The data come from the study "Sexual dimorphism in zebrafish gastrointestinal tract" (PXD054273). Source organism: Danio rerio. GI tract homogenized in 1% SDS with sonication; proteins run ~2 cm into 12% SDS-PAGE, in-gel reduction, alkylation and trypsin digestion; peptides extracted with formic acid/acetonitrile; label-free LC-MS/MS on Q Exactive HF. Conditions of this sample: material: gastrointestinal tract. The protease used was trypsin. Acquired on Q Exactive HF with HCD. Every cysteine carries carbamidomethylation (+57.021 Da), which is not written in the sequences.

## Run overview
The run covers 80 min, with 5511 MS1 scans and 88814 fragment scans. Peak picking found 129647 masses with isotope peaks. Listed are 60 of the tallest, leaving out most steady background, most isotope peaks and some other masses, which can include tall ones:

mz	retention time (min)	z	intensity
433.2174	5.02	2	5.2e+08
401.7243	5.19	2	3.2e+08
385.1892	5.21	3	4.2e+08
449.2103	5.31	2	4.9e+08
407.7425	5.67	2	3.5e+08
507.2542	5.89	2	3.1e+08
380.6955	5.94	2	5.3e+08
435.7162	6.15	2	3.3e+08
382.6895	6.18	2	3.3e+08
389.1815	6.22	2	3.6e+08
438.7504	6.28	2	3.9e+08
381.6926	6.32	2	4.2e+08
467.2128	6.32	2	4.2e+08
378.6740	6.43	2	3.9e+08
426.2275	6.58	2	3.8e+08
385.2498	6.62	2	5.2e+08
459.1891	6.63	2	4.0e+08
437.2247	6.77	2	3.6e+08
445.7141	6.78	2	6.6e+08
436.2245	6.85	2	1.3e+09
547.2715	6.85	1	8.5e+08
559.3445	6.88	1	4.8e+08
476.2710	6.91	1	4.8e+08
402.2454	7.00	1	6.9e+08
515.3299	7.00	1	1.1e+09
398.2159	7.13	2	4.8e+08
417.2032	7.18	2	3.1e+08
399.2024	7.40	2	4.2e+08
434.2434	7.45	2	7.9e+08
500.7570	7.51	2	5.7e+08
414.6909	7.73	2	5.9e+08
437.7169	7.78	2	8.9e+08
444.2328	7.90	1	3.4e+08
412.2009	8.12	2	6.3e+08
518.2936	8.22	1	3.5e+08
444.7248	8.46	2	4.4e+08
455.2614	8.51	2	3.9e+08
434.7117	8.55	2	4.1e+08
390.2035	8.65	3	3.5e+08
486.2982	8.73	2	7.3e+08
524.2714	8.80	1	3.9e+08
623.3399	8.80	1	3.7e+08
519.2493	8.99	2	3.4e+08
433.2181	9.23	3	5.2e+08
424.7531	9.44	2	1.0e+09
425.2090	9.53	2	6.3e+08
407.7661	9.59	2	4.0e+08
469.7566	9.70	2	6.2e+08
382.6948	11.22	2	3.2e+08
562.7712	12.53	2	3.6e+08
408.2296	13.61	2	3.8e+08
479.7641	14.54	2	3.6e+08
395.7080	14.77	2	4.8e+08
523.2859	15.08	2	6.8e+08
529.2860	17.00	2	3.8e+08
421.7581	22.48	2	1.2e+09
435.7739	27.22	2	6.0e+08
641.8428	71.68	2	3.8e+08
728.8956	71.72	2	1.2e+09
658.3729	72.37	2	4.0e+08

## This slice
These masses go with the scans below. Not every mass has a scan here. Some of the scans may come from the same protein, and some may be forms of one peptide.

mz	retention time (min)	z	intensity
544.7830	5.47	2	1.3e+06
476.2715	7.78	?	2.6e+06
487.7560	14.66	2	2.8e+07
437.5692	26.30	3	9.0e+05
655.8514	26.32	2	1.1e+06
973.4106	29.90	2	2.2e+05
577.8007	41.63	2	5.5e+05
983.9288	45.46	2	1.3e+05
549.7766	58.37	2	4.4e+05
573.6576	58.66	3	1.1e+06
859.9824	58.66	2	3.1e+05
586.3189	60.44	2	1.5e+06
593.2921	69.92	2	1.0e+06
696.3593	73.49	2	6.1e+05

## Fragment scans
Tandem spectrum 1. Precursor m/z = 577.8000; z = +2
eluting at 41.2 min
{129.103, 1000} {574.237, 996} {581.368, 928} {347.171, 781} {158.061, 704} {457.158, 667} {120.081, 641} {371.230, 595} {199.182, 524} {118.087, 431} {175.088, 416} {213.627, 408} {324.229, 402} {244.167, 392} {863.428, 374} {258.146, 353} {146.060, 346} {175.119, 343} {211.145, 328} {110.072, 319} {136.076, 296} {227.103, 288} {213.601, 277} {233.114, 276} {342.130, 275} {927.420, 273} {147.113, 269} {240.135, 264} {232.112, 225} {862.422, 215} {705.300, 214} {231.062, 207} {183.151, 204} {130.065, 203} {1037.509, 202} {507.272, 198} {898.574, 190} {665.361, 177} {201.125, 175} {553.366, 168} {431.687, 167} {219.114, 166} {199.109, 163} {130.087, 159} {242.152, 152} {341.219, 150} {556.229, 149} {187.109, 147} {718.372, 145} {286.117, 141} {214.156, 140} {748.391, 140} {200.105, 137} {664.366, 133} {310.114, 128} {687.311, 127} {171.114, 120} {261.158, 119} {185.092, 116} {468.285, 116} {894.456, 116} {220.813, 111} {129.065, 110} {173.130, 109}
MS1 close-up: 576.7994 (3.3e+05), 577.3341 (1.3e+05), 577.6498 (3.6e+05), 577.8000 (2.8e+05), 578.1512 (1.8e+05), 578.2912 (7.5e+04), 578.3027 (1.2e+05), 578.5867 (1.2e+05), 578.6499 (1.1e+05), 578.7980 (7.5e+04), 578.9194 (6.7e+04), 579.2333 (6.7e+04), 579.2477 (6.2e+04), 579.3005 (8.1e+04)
Rank 1: KEPLLPEDDV
Probability: 99%
Source protein: Cadherin-1 (cdh1, Q90Z37)
Fragment assignments:
{129.103, 1000}[?] {574.237, 996}[y5] {581.368, 928}[b5] {347.171, 781}[?] {158.061, 704}[?] {457.158, 667}[PEDD internal] {120.081, 641}[?] {371.230, 595}[?] {199.182, 524}[?] {118.087, 431}[y1] {175.088, 416}[?] {213.627, 408}[?] {324.229, 402}[PLL internal] {244.167, 392}[?] {863.428, 374}[?] {258.146, 353}[b2] {146.060, 346}[?] {175.119, 343}[?] {211.145, 328}[?] {110.072, 319}[?] {136.076, 296}[?] {227.103, 288}[?] {213.601, 277}[?] {233.114, 276}[y2] {342.130, 275}[PED internal] {927.420, 273}[?] {147.113, 269}[?] {240.135, 264}[b2-H2O] {232.112, 225}[?] {862.422, 215}[?] {705.300, 214}[?] {231.062, 207}[?] {183.151, 204}[?] {130.065, 203}[?] {1037.509, 202}[b9] {507.272, 198}[?] {898.574, 190}[?] {665.361, 177}[?] {201.125, 175}[?] {553.366, 168}[?] {431.687, 167}[?] {219.114, 166}[?] {199.109, 163}[?] {130.087, 159}[?] {242.152, 152}[?] {341.219, 150}[?] {556.229, 149}[y5-H2O] {187.109, 147}[?] {718.372, 145}[?] {286.117, 141}[?] {214.156, 140}[?] {748.391, 140}[?] {200.105, 137}[?] {664.366, 133}[?] {310.114, 128}[?] {687.311, 127}[?] {171.114, 120}[?] {261.158, 119}[?] {185.092, 116}[?] {468.285, 116}[b4] {894.456, 116}[?] {220.813, 111}[?] {129.065, 110}[?] {173.130, 109}[?]

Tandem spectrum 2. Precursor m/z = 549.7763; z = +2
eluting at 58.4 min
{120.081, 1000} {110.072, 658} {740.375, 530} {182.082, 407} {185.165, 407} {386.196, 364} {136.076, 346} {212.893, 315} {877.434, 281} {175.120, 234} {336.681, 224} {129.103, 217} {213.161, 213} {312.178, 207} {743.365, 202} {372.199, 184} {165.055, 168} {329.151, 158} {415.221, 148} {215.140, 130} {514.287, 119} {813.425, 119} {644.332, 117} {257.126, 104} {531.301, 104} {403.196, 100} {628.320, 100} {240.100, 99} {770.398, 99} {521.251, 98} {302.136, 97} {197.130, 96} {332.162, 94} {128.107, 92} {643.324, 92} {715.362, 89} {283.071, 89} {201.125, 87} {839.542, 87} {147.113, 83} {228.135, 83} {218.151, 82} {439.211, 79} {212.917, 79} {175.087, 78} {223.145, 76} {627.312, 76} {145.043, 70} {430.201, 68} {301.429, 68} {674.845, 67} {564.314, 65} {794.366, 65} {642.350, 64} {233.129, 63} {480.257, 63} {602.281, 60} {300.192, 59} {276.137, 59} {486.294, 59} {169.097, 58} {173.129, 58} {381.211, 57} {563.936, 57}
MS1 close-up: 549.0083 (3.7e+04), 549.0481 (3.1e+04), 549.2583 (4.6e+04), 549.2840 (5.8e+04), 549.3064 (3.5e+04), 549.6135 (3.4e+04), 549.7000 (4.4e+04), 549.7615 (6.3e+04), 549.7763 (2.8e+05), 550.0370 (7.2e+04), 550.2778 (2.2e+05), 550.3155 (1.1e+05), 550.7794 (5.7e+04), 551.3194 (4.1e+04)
Rank 1: IVSDVQQFY
Probability: 99%
Source protein: Tetraspanin (cd9b, Q7ZUH9)
Fragment assignments:
{120.081, 1000}[imm F] {110.072, 658}[?] {740.375, 530}[?] {182.082, 407}[y1] {185.165, 407}[a2] {386.196, 364}[?] {136.076, 346}[imm Y] {212.893, 315}[?] {877.434, 281}[?] {175.120, 234}[?] {336.681, 224}[?] {129.103, 217}[?] {213.161, 213}[b2] {312.178, 207}[?] {743.365, 202}[?] {372.199, 184}[?] {165.055, 168}[?] {329.151, 158}[y2] {415.221, 148}[b4] {215.140, 130}[?] {514.287, 119}[b5] {813.425, 119}[?] {644.332, 117}[?] {257.126, 104}[?] {531.301, 104}[?] {403.196, 100}[?] {628.320, 100}[?] {240.100, 99}[?] {770.398, 99}[b7] {521.251, 98}[?] {302.136, 97}[VSD internal] {197.130, 96}[?] {332.162, 94}[?] {128.107, 92}[?] {643.324, 92}[?] {715.362, 89}[?] {283.071, 89}[?] {201.125, 87}[?] {839.542, 87}[?] {147.113, 83}[?] {228.135, 83}[?] {218.151, 82}[?] {439.211, 79}[?] {212.917, 79}[?] {175.087, 78}[?] {223.145, 76}[?] {627.312, 76}[?] {145.043, 70}[?] {430.201, 68}[?] {301.429, 68}[?] {674.845, 67}[?] {564.314, 65}[?] {794.366, 65}[?] {642.350, 64}[b6] {233.129, 63}[?] {480.257, 63}[?] {602.281, 60}[?] {300.192, 59}[b3] {276.137, 59}[?] {486.294, 59}[a5] {169.097, 58}[?] {173.129, 58}[?] {381.211, 57}[?] {563.936, 57}[?]

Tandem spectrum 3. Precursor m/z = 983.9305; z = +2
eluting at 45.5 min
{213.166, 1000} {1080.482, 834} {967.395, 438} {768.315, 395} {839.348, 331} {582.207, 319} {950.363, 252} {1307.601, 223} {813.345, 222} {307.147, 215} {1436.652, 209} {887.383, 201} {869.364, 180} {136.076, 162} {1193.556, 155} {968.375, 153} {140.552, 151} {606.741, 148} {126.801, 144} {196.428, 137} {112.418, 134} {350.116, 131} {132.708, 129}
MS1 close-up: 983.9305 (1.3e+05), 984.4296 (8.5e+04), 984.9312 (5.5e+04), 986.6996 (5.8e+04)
Rank 1: EGESQENIIQASVCDCK
Probability: 99%
Source protein: Cadherin-1 (cdh1, Q90Z37)
Fragment assignments:
{213.166, 1000}[?] {1080.482, 834}[y9] {967.395, 438}[y8] {768.315, 395}[y6] {839.348, 331}[y7] {582.207, 319}[y4] {950.363, 252}[y8-NH3] {1307.601, 223}[y11] {813.345, 222}[?] {307.147, 215}[y2] {1436.652, 209}[y12] {887.383, 201}[b8] {869.364, 180}[b8-H2O] {136.076, 162}[?] {1193.556, 155}[y10] {968.375, 153}[?] {140.552, 151}[?] {606.741, 148}[?] {126.801, 144}[?] {196.428, 137}[?] {112.418, 134}[?] {350.116, 131}[?] {132.708, 129}[?]

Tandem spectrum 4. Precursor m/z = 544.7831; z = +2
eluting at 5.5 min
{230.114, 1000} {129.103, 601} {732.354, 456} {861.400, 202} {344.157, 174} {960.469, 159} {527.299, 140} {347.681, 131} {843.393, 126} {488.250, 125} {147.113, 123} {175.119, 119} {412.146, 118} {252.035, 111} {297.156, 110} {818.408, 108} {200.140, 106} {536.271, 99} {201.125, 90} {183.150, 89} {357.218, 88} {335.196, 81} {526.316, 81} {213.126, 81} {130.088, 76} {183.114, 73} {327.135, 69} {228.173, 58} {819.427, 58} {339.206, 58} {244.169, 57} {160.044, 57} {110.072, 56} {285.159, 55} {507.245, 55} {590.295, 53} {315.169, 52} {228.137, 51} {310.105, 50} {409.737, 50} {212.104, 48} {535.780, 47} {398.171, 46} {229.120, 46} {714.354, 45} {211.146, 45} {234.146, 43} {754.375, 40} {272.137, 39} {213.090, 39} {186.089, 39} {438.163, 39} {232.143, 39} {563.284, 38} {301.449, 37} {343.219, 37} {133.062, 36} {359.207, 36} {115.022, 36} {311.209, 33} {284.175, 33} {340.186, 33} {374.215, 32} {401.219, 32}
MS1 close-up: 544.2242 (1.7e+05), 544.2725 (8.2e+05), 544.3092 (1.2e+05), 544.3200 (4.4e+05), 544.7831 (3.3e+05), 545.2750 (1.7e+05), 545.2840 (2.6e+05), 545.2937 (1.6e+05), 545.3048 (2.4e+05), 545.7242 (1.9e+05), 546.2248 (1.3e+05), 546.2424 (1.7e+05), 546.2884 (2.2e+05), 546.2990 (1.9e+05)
Rank 1: KVEPQGDTSK
Probability: 99%
Source protein: Cadherin-1 (cdh1, Q90Z37)
Fragment assignments:
{230.114, 1000}[?] {129.103, 601}[y1-H2O] {732.354, 456}[y7] {861.400, 202}[y8] {344.157, 174}[?] {960.469, 159}[y9] {527.299, 140}[?] {347.681, 131}[?] {843.393, 126}[y8-H2O] {488.250, 125}[?] {147.113, 123}[y1] {175.119, 119}[?] {412.146, 118}[?] {252.035, 111}[?] {297.156, 110}[?] {818.408, 108}[?] {200.140, 106}[?] {536.271, 99}[precursor-NH3^2] {201.125, 90}[?] {183.150, 89}[?] {357.218, 88}[b3] {335.196, 81}[y3] {526.316, 81}[?] {213.126, 81}[?] {130.088, 76}[y1-NH3] {183.114, 73}[?] {327.135, 69}[?] {228.173, 58}[b2] {819.427, 58}[?] {339.206, 58}[b3-H2O] {244.169, 57}[?] {160.044, 57}[?] {110.072, 56}[?] {285.159, 55}[?] {507.245, 55}[y5] {590.295, 53}[?] {315.169, 52}[?] {228.137, 51}[?] {310.105, 50}[?] {409.737, 50}[?] {212.104, 48}[?] {535.780, 47}[precursor-H2O^2] {398.171, 46}[PQGD internal] {229.120, 46}[?] {714.354, 45}[y7-H2O] {211.146, 45}[b2-NH3] {234.146, 43}[y2] {754.375, 40}[b7] {272.137, 39}[?] {213.090, 39}[?] {186.089, 39}[?] {438.163, 39}[?] {232.143, 39}[?] {563.284, 38}[?] {301.449, 37}[?] {343.219, 37}[?] {133.062, 36}[?] {359.207, 36}[?] {115.022, 36}[?] {311.209, 33}[?] {284.175, 33}[?] {340.186, 33}[b3-NH3] {374.215, 32}[?] {401.219, 32}[?]

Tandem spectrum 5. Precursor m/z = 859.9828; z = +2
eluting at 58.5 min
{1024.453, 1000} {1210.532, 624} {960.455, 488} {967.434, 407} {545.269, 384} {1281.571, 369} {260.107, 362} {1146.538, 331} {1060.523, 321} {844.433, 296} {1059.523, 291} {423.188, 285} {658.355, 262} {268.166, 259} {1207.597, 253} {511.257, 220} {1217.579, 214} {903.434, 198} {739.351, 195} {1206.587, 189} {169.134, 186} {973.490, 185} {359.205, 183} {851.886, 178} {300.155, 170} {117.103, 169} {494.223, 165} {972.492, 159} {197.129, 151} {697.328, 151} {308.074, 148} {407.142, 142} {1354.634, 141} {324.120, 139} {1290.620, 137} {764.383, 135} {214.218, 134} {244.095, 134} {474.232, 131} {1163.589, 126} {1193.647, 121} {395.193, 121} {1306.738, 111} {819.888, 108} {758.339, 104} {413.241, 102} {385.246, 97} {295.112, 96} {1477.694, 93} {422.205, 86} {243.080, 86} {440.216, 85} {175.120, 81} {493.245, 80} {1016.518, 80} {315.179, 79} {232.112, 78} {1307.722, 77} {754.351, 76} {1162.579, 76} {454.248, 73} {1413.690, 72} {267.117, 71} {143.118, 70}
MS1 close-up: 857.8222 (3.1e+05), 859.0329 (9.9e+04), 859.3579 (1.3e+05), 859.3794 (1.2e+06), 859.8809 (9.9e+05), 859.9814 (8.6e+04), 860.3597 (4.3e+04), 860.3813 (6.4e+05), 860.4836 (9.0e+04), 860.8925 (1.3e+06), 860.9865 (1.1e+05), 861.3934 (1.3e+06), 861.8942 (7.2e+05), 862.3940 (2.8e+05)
Rank 1: LEGIITTVKPLDYEK
Probability: 90%
Source protein: Cadherin-1 (cdh1, Q90Z37)
Fragment assignments:
{1024.453, 1000}[?] {1210.532, 624}[?] {960.455, 488}[?] {967.434, 407}[?] {545.269, 384}[?] {1281.571, 369}[?] {260.107, 362}[?] {1146.538, 331}[?] {1060.523, 321}[?] {844.433, 296}[?] {1059.523, 291}[?] {423.188, 285}[?] {658.355, 262}[?] {268.166, 259}[?] {1207.597, 253}[?] {511.257, 220}[?] {1217.579, 214}[?] {903.434, 198}[?] {739.351, 195}[?] {1206.587, 189}[?] {169.134, 186}[?] {973.490, 185}[?] {359.205, 183}[?] {851.886, 178}[?] {300.155, 170}[b3] {117.103, 169}[?] {494.223, 165}[?] {972.492, 159}[?] {197.129, 151}[?] {697.328, 151}[?] {308.074, 148}[?] {407.142, 142}[?] {1354.634, 141}[?] {324.120, 139}[?] {1290.620, 137}[?] {764.383, 135}[y6] {214.218, 134}[?] {244.095, 134}[?] {474.232, 131}[?] {1163.589, 126}[?] {1193.647, 121}[y10] {395.193, 121}[?] {1306.738, 111}[y11] {819.888, 108}[?] {758.339, 104}[?] {413.241, 102}[b4] {385.246, 97}[a4] {295.112, 96}[?] {1477.694, 93}[?] {422.205, 86}[?] {243.080, 86}[?] {440.216, 85}[?] {175.120, 81}[?] {493.245, 80}[?] {1016.518, 80}[?] {315.179, 79}[?] {232.112, 78}[?] {1307.722, 77}[?] {754.351, 76}[?] {1162.579, 76}[?] {454.248, 73}[?] {1413.690, 72}[?] {267.117, 71}[?] {143.118, 70}[?]

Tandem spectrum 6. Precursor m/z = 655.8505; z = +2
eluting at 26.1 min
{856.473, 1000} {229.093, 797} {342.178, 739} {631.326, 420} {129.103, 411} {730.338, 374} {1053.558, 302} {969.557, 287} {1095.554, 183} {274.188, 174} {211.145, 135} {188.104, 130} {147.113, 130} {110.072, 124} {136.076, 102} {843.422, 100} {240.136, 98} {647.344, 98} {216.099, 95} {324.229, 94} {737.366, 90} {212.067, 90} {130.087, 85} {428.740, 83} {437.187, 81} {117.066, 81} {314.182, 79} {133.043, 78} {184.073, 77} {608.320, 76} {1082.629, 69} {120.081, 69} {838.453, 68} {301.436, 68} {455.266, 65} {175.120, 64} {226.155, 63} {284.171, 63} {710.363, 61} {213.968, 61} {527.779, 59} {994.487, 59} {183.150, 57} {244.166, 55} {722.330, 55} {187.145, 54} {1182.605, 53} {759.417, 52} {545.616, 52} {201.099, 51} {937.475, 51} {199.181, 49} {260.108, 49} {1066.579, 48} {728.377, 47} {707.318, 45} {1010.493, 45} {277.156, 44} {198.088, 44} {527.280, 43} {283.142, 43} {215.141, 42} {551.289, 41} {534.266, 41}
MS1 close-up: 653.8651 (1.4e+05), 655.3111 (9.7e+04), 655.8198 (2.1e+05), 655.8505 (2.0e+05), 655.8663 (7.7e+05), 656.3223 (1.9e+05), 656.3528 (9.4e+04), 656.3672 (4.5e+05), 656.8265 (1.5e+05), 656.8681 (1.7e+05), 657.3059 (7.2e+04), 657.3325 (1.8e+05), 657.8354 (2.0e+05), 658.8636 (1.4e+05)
Rank 1: KEPLLPEDDVR
Probability: 99%
Source protein: Cadherin-1 (cdh1, Q90Z37)
Fragment assignments:
{856.473, 1000}[?] {229.093, 797}[?] {342.178, 739}[?] {631.326, 420}[?] {129.103, 411}[?] {730.338, 374}[y6] {1053.558, 302}[y9] {969.557, 287}[?] {1095.554, 183}[?] {274.188, 174}[y2] {211.145, 135}[?] {188.104, 130}[?] {147.113, 130}[?] {110.072, 124}[?] {136.076, 102}[?] {843.422, 100}[y7] {240.136, 98}[b2-H2O] {647.344, 98}[precursor-NH3^2] {216.099, 95}[?] {324.229, 94}[?] {737.366, 90}[?] {212.067, 90}[?] {130.087, 85}[?] {428.740, 83}[?] {437.187, 81}[?] {117.066, 81}[?] {314.182, 79}[?] {133.043, 78}[?] {184.073, 77}[?] {608.320, 76}[?] {1082.629, 69}[?] {120.081, 69}[?] {838.453, 68}[?] {301.436, 68}[?] {455.266, 65}[?] {175.120, 64}[y1] {226.155, 63}[?] {284.171, 63}[?] {710.363, 61}[?] {213.968, 61}[?] {527.779, 59}[?] {994.487, 59}[?] {183.150, 57}[?] {244.166, 55}[?] {722.330, 55}[?] {187.145, 54}[?] {1182.605, 53}[y10] {759.417, 52}[?] {545.616, 52}[?] {201.099, 51}[?] {937.475, 51}[?] {199.181, 49}[?] {260.108, 49}[?] {1066.579, 48}[?] {728.377, 47}[?] {707.318, 45}[?] {1010.493, 45}[?] {277.156, 44}[?] {198.088, 44}[?] {527.280, 43}[y9^2] {283.142, 43}[?] {215.141, 42}[?] {551.289, 41}[?] {534.266, 41}[?]

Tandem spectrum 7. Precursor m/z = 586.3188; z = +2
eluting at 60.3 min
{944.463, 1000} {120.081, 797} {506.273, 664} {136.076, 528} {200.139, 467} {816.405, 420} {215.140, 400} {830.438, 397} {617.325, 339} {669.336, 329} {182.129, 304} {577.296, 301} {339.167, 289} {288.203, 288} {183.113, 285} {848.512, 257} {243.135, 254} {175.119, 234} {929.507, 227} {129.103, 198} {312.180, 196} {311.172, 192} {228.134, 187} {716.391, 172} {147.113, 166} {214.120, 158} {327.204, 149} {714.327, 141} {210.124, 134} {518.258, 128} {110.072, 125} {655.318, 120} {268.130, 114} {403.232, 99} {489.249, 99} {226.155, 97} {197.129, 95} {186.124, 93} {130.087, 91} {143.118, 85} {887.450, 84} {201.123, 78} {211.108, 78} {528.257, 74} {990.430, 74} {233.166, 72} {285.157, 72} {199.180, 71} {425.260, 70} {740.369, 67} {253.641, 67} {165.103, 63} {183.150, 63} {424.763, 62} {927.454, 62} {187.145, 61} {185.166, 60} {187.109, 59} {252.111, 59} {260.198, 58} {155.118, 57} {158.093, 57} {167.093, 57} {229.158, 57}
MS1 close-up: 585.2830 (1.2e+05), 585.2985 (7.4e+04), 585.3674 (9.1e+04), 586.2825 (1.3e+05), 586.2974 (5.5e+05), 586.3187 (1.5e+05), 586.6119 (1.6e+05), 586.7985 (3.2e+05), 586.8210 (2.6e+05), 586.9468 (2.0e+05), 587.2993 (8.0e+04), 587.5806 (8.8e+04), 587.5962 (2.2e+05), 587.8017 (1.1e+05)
Rank 1: ELVNVVDDLR
Probability: 99%
Source protein: Ubiquitin carboxyl-terminal hydrolase 24 (usp24, F1Q6K1)
Fragment assignments:
{944.463, 1000}[?] {120.081, 797}[?] {506.273, 664}[?] {136.076, 528}[?] {200.139, 467}[?] {816.405, 420}[?] {215.140, 400}[a2] {830.438, 397}[y7] {617.325, 339}[y5] {669.336, 329}[?] {182.129, 304}[?] {577.296, 301}[?] {339.167, 289}[?] {288.203, 288}[y2] {183.113, 285}[?] {848.512, 257}[?] {243.135, 254}[b2] {175.119, 234}[y1] {929.507, 227}[y8] {129.103, 198}[?] {312.180, 196}[?] {311.172, 192}[?] {228.134, 187}[?] {716.391, 172}[y6] {147.113, 166}[?] {214.120, 158}[?] {327.204, 149}[LVN internal] {714.327, 141}[?] {210.124, 134}[?] {518.258, 128}[y4] {110.072, 125}[?] {655.318, 120}[?] {268.130, 114}[?] {403.232, 99}[y3] {489.249, 99}[?] {226.155, 97}[?] {197.129, 95}[?] {186.124, 93}[?] {130.087, 91}[?] {143.118, 85}[?] {887.450, 84}[?] {201.123, 78}[?] {211.108, 78}[?] {528.257, 74}[?] {990.430, 74}[?] {233.166, 72}[?] {285.157, 72}[?] {199.180, 71}[?] {425.260, 70}[?] {740.369, 67}[?] {253.641, 67}[?] {165.103, 63}[?] {183.150, 63}[?] {424.763, 62}[?] {927.454, 62}[?] {187.145, 61}[?] {185.166, 60}[?] {187.109, 59}[?] {252.111, 59}[?] {260.198, 58}[?] {155.118, 57}[?] {158.093, 57}[y1-NH3] {167.093, 57}[?] {229.158, 57}[?]

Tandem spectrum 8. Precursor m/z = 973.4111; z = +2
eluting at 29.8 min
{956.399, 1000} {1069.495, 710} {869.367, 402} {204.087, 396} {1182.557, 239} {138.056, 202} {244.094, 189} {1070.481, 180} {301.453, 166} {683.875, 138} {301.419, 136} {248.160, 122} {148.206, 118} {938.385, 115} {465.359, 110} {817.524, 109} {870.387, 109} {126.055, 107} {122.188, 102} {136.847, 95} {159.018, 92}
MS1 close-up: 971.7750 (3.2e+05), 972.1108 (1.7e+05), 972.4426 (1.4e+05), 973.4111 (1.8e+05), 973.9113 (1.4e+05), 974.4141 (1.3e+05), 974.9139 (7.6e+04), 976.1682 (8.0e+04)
Rank 1: DQSSCDALLSGSSTCETK
Probability: 90%
Source protein: Fibulin-1 (fbln1, O42182)
Fragment assignments:
{956.399, 1000}[y9] {1069.495, 710}[y10] {869.367, 402}[y8] {204.087, 396}[?] {1182.557, 239}[y11] {138.056, 202}[?] {244.094, 189}[b2] {1070.481, 180}[?] {301.453, 166}[?] {683.875, 138}[?] {301.419, 136}[?] {248.160, 122}[y2] {148.206, 118}[?] {938.385, 115}[y9-H2O] {465.359, 110}[?] {817.524, 109}[?] {870.387, 109}[?] {126.055, 107}[?] {122.188, 102}[?] {136.847, 95}[?] {159.018, 92}[?]

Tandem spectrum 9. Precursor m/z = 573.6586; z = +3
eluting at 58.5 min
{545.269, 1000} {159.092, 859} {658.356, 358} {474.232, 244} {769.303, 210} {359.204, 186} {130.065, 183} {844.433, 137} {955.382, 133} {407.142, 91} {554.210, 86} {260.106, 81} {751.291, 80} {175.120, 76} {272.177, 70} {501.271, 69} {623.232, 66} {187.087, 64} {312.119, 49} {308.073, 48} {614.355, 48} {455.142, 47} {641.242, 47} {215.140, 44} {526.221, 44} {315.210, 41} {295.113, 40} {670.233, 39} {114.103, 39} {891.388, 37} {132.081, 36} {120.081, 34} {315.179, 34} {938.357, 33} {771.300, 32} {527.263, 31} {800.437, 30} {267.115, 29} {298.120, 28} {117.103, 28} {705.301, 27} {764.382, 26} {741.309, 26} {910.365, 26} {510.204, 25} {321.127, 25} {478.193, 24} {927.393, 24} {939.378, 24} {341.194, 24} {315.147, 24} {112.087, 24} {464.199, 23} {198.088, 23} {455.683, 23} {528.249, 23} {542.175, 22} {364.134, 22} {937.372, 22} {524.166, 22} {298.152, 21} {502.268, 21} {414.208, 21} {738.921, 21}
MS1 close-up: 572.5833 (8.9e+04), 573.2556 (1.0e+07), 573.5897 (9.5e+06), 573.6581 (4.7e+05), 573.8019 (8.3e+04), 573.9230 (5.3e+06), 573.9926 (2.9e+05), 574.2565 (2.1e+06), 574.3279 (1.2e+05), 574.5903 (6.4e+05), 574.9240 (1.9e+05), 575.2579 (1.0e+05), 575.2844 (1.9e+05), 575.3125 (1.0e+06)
Rank 1: LEGIITTVKPLDYEK
Probability: 60%
Alternative assignments: anything else (40%)
Source protein: Cadherin-1 (cdh1, Q90Z37), if the peptide is right
Fragment assignments:
{545.269, 1000}[?] {159.092, 859}[?] {658.356, 358}[?] {474.232, 244}[?] {769.303, 210}[?] {359.204, 186}[?] {130.065, 183}[y2-NH3^2] {844.433, 137}[?] {955.382, 133}[?] {407.142, 91}[?] {554.210, 86}[?] {260.106, 81}[?] {751.291, 80}[?] {175.120, 76}[?] {272.177, 70}[?] {501.271, 69}[?] {623.232, 66}[?] {187.087, 64}[?] {312.119, 49}[?] {308.073, 48}[?] {614.355, 48}[?] {455.142, 47}[?] {641.242, 47}[?] {215.140, 44}[a2] {526.221, 44}[?] {315.210, 41}[?] {295.113, 40}[?] {670.233, 39}[?] {114.103, 39}[?] {891.388, 37}[?] {132.081, 36}[?] {120.081, 34}[?] {315.179, 34}[?] {938.357, 33}[?] {771.300, 32}[?] {527.263, 31}[?] {800.437, 30}[?] {267.115, 29}[?] {298.120, 28}[?] {117.103, 28}[?] {705.301, 27}[?] {764.382, 26}[y6] {741.309, 26}[?] {910.365, 26}[?] {510.204, 25}[?] {321.127, 25}[?] {478.193, 24}[?] {927.393, 24}[?] {939.378, 24}[?] {341.194, 24}[?] {315.147, 24}[?] {112.087, 24}[?] {464.199, 23}[?] {198.088, 23}[?] {455.683, 23}[?] {528.249, 23}[?] {542.175, 22}[?] {364.134, 22}[?] {937.372, 22}[?] {524.166, 22}[?] {298.152, 21}[?] {502.268, 21}[?] {414.208, 21}[?] {738.921, 21}[y13^2]

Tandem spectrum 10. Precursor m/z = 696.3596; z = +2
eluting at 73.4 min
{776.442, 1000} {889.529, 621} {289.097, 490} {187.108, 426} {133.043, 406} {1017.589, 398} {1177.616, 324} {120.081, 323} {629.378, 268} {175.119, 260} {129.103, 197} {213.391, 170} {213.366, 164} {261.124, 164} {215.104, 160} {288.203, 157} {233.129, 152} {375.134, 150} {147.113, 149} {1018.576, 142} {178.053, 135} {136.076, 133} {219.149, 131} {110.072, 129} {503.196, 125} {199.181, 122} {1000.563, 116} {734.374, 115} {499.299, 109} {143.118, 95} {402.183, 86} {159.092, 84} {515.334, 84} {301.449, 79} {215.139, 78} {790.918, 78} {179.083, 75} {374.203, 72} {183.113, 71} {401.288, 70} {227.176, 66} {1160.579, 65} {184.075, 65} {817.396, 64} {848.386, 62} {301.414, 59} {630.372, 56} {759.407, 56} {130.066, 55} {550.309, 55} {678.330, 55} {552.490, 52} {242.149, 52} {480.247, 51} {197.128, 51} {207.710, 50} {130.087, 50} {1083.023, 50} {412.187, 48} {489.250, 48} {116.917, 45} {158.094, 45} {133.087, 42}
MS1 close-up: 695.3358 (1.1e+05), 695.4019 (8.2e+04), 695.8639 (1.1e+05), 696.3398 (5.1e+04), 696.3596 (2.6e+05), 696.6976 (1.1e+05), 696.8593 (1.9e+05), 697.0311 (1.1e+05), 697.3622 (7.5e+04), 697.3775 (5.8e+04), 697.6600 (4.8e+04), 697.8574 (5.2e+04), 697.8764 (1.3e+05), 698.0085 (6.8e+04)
Rank 1: DVCQIFNNILR
Probability: 99%
Source protein: Calcium-binding protein 39-like (cab39l, Q5U373)
Fragment assignments:
{776.442, 1000}[y6] {889.529, 621}[y7] {289.097, 490}[CQ internal] {187.108, 426}[a2] {133.043, 406}[imm C(cam)] {1017.589, 398}[y8] {1177.616, 324}[y9] {120.081, 323}[imm F] {629.378, 268}[y5] {175.119, 260}[y1] {129.103, 197}[?] {213.391, 170}[?] {213.366, 164}[?] {261.124, 164}[?] {215.104, 160}[b2] {288.203, 157}[y2] {233.129, 152}[?] {375.134, 150}[b3] {147.113, 149}[?] {1018.576, 142}[?] {178.053, 135}[?] {136.076, 133}[?] {219.149, 131}[?] {110.072, 129}[?] {503.196, 125}[b4] {199.181, 122}[IL-CO internal] {1000.563, 116}[y8-NH3] {734.374, 115}[?] {499.299, 109}[?] {143.118, 95}[?] {402.183, 86}[CQI internal] {159.092, 84}[?] {515.334, 84}[y4] {301.449, 79}[?] {215.139, 78}[?] {790.918, 78}[?] {179.083, 75}[?] {374.203, 72}[?] {183.113, 71}[?] {401.288, 70}[y3] {227.176, 66}[IL internal] {1160.579, 65}[y9-NH3] {184.075, 65}[?] {817.396, 64}[?] {848.386, 62}[?] {301.414, 59}[?] {630.372, 56}[?] {759.407, 56}[y6-NH3] {130.066, 55}[?] {550.309, 55}[?] {678.330, 55}[?] {552.490, 52}[?] {242.149, 52}[QI internal] {480.247, 51}[?] {197.128, 51}[?] {207.710, 50}[?] {130.087, 50}[?] {1083.023, 50}[?] {412.187, 48}[?] {489.250, 48}[IFNN internal] {116.917, 45}[?] {158.094, 45}[y1-NH3] {133.087, 42}[?]

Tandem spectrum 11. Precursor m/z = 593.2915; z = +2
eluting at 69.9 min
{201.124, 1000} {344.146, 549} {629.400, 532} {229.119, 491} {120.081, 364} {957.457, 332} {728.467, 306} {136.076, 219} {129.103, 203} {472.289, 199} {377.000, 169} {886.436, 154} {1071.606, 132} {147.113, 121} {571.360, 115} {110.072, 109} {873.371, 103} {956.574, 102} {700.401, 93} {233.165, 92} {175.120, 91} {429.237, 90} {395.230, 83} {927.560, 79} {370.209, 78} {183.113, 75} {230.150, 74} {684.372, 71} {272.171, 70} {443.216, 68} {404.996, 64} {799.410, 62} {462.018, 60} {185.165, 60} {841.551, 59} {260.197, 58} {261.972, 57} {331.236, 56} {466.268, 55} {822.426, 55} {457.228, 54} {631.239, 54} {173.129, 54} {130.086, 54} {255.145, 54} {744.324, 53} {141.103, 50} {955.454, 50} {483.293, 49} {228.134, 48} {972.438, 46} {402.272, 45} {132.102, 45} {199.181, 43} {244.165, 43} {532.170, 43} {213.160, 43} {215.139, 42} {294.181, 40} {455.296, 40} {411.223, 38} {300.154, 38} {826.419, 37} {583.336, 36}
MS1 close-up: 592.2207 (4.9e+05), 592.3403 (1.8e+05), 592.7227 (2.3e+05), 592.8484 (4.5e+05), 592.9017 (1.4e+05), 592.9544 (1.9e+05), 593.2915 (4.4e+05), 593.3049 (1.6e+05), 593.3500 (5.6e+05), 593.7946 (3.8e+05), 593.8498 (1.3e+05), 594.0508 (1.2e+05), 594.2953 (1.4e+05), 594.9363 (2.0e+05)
Rank 1: DIASDAFATFK
Probability: 99%
Source protein: Calcium-binding protein 39-like (cab39l, Q5U373)
Fragment assignments:
{201.124, 1000}[a2] {344.146, 549}[?] {629.400, 532}[?] {229.119, 491}[b2] {120.081, 364}[imm F] {957.457, 332}[y9] {728.467, 306}[?] {136.076, 219}[?] {129.103, 203}[y1-H2O] {472.289, 199}[?] {377.000, 169}[?] {886.436, 154}[y8] {1071.606, 132}[?] {147.113, 121}[y1] {571.360, 115}[?] {110.072, 109}[?] {873.371, 103}[?] {956.574, 102}[?] {700.401, 93}[?] {233.165, 92}[?] {175.120, 91}[?] {429.237, 90}[?] {395.230, 83}[y3] {927.560, 79}[?] {370.209, 78}[?] {183.113, 75}[?] {230.150, 74}[?] {684.372, 71}[y6] {272.171, 70}[?] {443.216, 68}[?] {404.996, 64}[?] {799.410, 62}[y7] {462.018, 60}[?] {185.165, 60}[?] {841.551, 59}[?] {260.197, 58}[?] {261.972, 57}[?] {331.236, 56}[?] {466.268, 55}[y4] {822.426, 55}[?] {457.228, 54}[?] {631.239, 54}[?] {173.129, 54}[?] {130.086, 54}[y1-NH3] {255.145, 54}[?] {744.324, 53}[?] {141.103, 50}[?] {955.454, 50}[?] {483.293, 49}[?] {228.134, 48}[?] {972.438, 46}[?] {402.272, 45}[?] {132.102, 45}[?] {199.181, 43}[?] {244.165, 43}[?] {532.170, 43}[?] {213.160, 43}[?] {215.139, 42}[?] {294.181, 40}[y2] {455.296, 40}[?] {411.223, 38}[?] {300.154, 38}[b3] {826.419, 37}[?] {583.336, 36}[?]

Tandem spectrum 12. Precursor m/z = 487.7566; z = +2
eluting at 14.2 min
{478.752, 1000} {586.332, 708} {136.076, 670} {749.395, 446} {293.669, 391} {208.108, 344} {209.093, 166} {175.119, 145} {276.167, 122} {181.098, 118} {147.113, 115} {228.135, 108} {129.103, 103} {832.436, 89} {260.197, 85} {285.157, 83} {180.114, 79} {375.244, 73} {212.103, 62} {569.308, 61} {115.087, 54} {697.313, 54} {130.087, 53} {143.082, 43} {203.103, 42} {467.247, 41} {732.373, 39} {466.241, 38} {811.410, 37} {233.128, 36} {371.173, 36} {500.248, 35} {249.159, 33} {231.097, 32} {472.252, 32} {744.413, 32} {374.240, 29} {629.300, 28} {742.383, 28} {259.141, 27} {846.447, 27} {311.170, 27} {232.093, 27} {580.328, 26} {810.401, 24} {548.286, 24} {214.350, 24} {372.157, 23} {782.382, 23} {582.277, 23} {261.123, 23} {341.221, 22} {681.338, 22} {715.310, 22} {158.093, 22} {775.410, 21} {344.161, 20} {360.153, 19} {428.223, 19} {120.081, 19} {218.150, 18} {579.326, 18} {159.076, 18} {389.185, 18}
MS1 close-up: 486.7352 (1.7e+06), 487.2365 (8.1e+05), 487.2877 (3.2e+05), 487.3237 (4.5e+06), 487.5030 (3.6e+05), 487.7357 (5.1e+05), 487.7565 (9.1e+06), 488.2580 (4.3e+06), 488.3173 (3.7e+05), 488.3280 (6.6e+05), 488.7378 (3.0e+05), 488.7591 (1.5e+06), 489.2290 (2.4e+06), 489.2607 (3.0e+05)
Rank 1: QPYPNVTR
Probability: 80%
Alternative assignments: anything else (20%)
Source protein: Elongation factor 1-gamma (eef1g, Q6PE25), if the peptide is right
Fragment assignments:
{478.752, 1000}[precursor-H2O^2] {586.332, 708}[y5] {136.076, 670}[imm Y] {749.395, 446}[y6] {293.669, 391}[y5^2] {208.108, 344}[b2-H2O] {209.093, 166}[b2-NH3] {175.119, 145}[y1] {276.167, 122}[y2] {181.098, 118}[?] {147.113, 115}[?] {228.135, 108}[?] {129.103, 103}[?] {832.436, 89}[?] {260.197, 85}[?] {285.157, 83}[y5-NH3^2] {180.114, 79}[?] {375.244, 73}[?] {212.103, 62}[PN internal] {569.308, 61}[y5-NH3] {115.087, 54}[?] {697.313, 54}[?] {130.087, 53}[?] {143.082, 43}[?] {203.103, 42}[?] {467.247, 41}[?] {732.373, 39}[y6-NH3] {466.241, 38}[?] {811.410, 37}[?] {233.128, 36}[PY-CO internal] {371.173, 36}[b3-H2O] {500.248, 35}[?] {249.159, 33}[?] {231.097, 32}[?] {472.252, 32}[y4-NH3] {744.413, 32}[?] {374.240, 29}[?] {629.300, 28}[?] {742.383, 28}[?] {259.141, 27}[y2-NH3] {846.447, 27}[y7] {311.170, 27}[PNV internal] {232.093, 27}[?] {580.328, 26}[?] {810.401, 24}[?] {548.286, 24}[?] {214.350, 24}[?] {372.157, 23}[b3-NH3] {782.382, 23}[b7-H2O] {582.277, 23}[?] {261.123, 23}[PY internal] {341.221, 22}[?] {681.338, 22}[b6-H2O] {715.310, 22}[?] {158.093, 22}[y1-NH3] {775.410, 21}[?] {344.161, 20}[?] {360.153, 19}[?] {428.223, 19}[?] {120.081, 19}[?] {218.150, 18}[?] {579.326, 18}[?] {159.076, 18}[?] {389.185, 18}[b3]

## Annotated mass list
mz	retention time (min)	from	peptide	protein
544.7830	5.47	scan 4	KVEPQGDTSK	cdh1
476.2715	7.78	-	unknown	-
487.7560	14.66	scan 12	QPYPNVTR (uncertain)	eef1g, if the peptide is right
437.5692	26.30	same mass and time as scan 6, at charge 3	KEPLLPEDDVR	cdh1
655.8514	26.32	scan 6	KEPLLPEDDVR	cdh1
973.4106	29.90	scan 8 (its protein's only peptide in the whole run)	DQSSCDALLSGSSTCETK	fbln1 (rests on one peptide)
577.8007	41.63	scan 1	KEPLLPEDDV	cdh1
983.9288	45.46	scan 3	EGESQENIIQASVCDCK	cdh1
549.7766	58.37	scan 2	IVSDVQQFY	cd9b
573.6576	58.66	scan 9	LEGIITTVKPLDYEK (uncertain)	cdh1, if the peptide is right
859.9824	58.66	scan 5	LEGIITTVKPLDYEK	cdh1
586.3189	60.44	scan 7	ELVNVVDDLR	usp24
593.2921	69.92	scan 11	DIASDAFATFK	cab39l
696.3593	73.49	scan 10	DVCQIFNNILR	cab39l

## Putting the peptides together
- Scans 1, 3, 4, 5 and 6: 5 peptides of Cadherin-1 (cdh1, Q90Z37). These scans cover residues 419-433, 613-622, 658-674 and 722-732 of its 864 residues. Scan 9 may belong here too.
- Scans 10 and 11: 2 peptides of Calcium-binding protein 39-like (cab39l, Q5U373). These scans cover residues 93-103 and 175-185 of its 334 residues.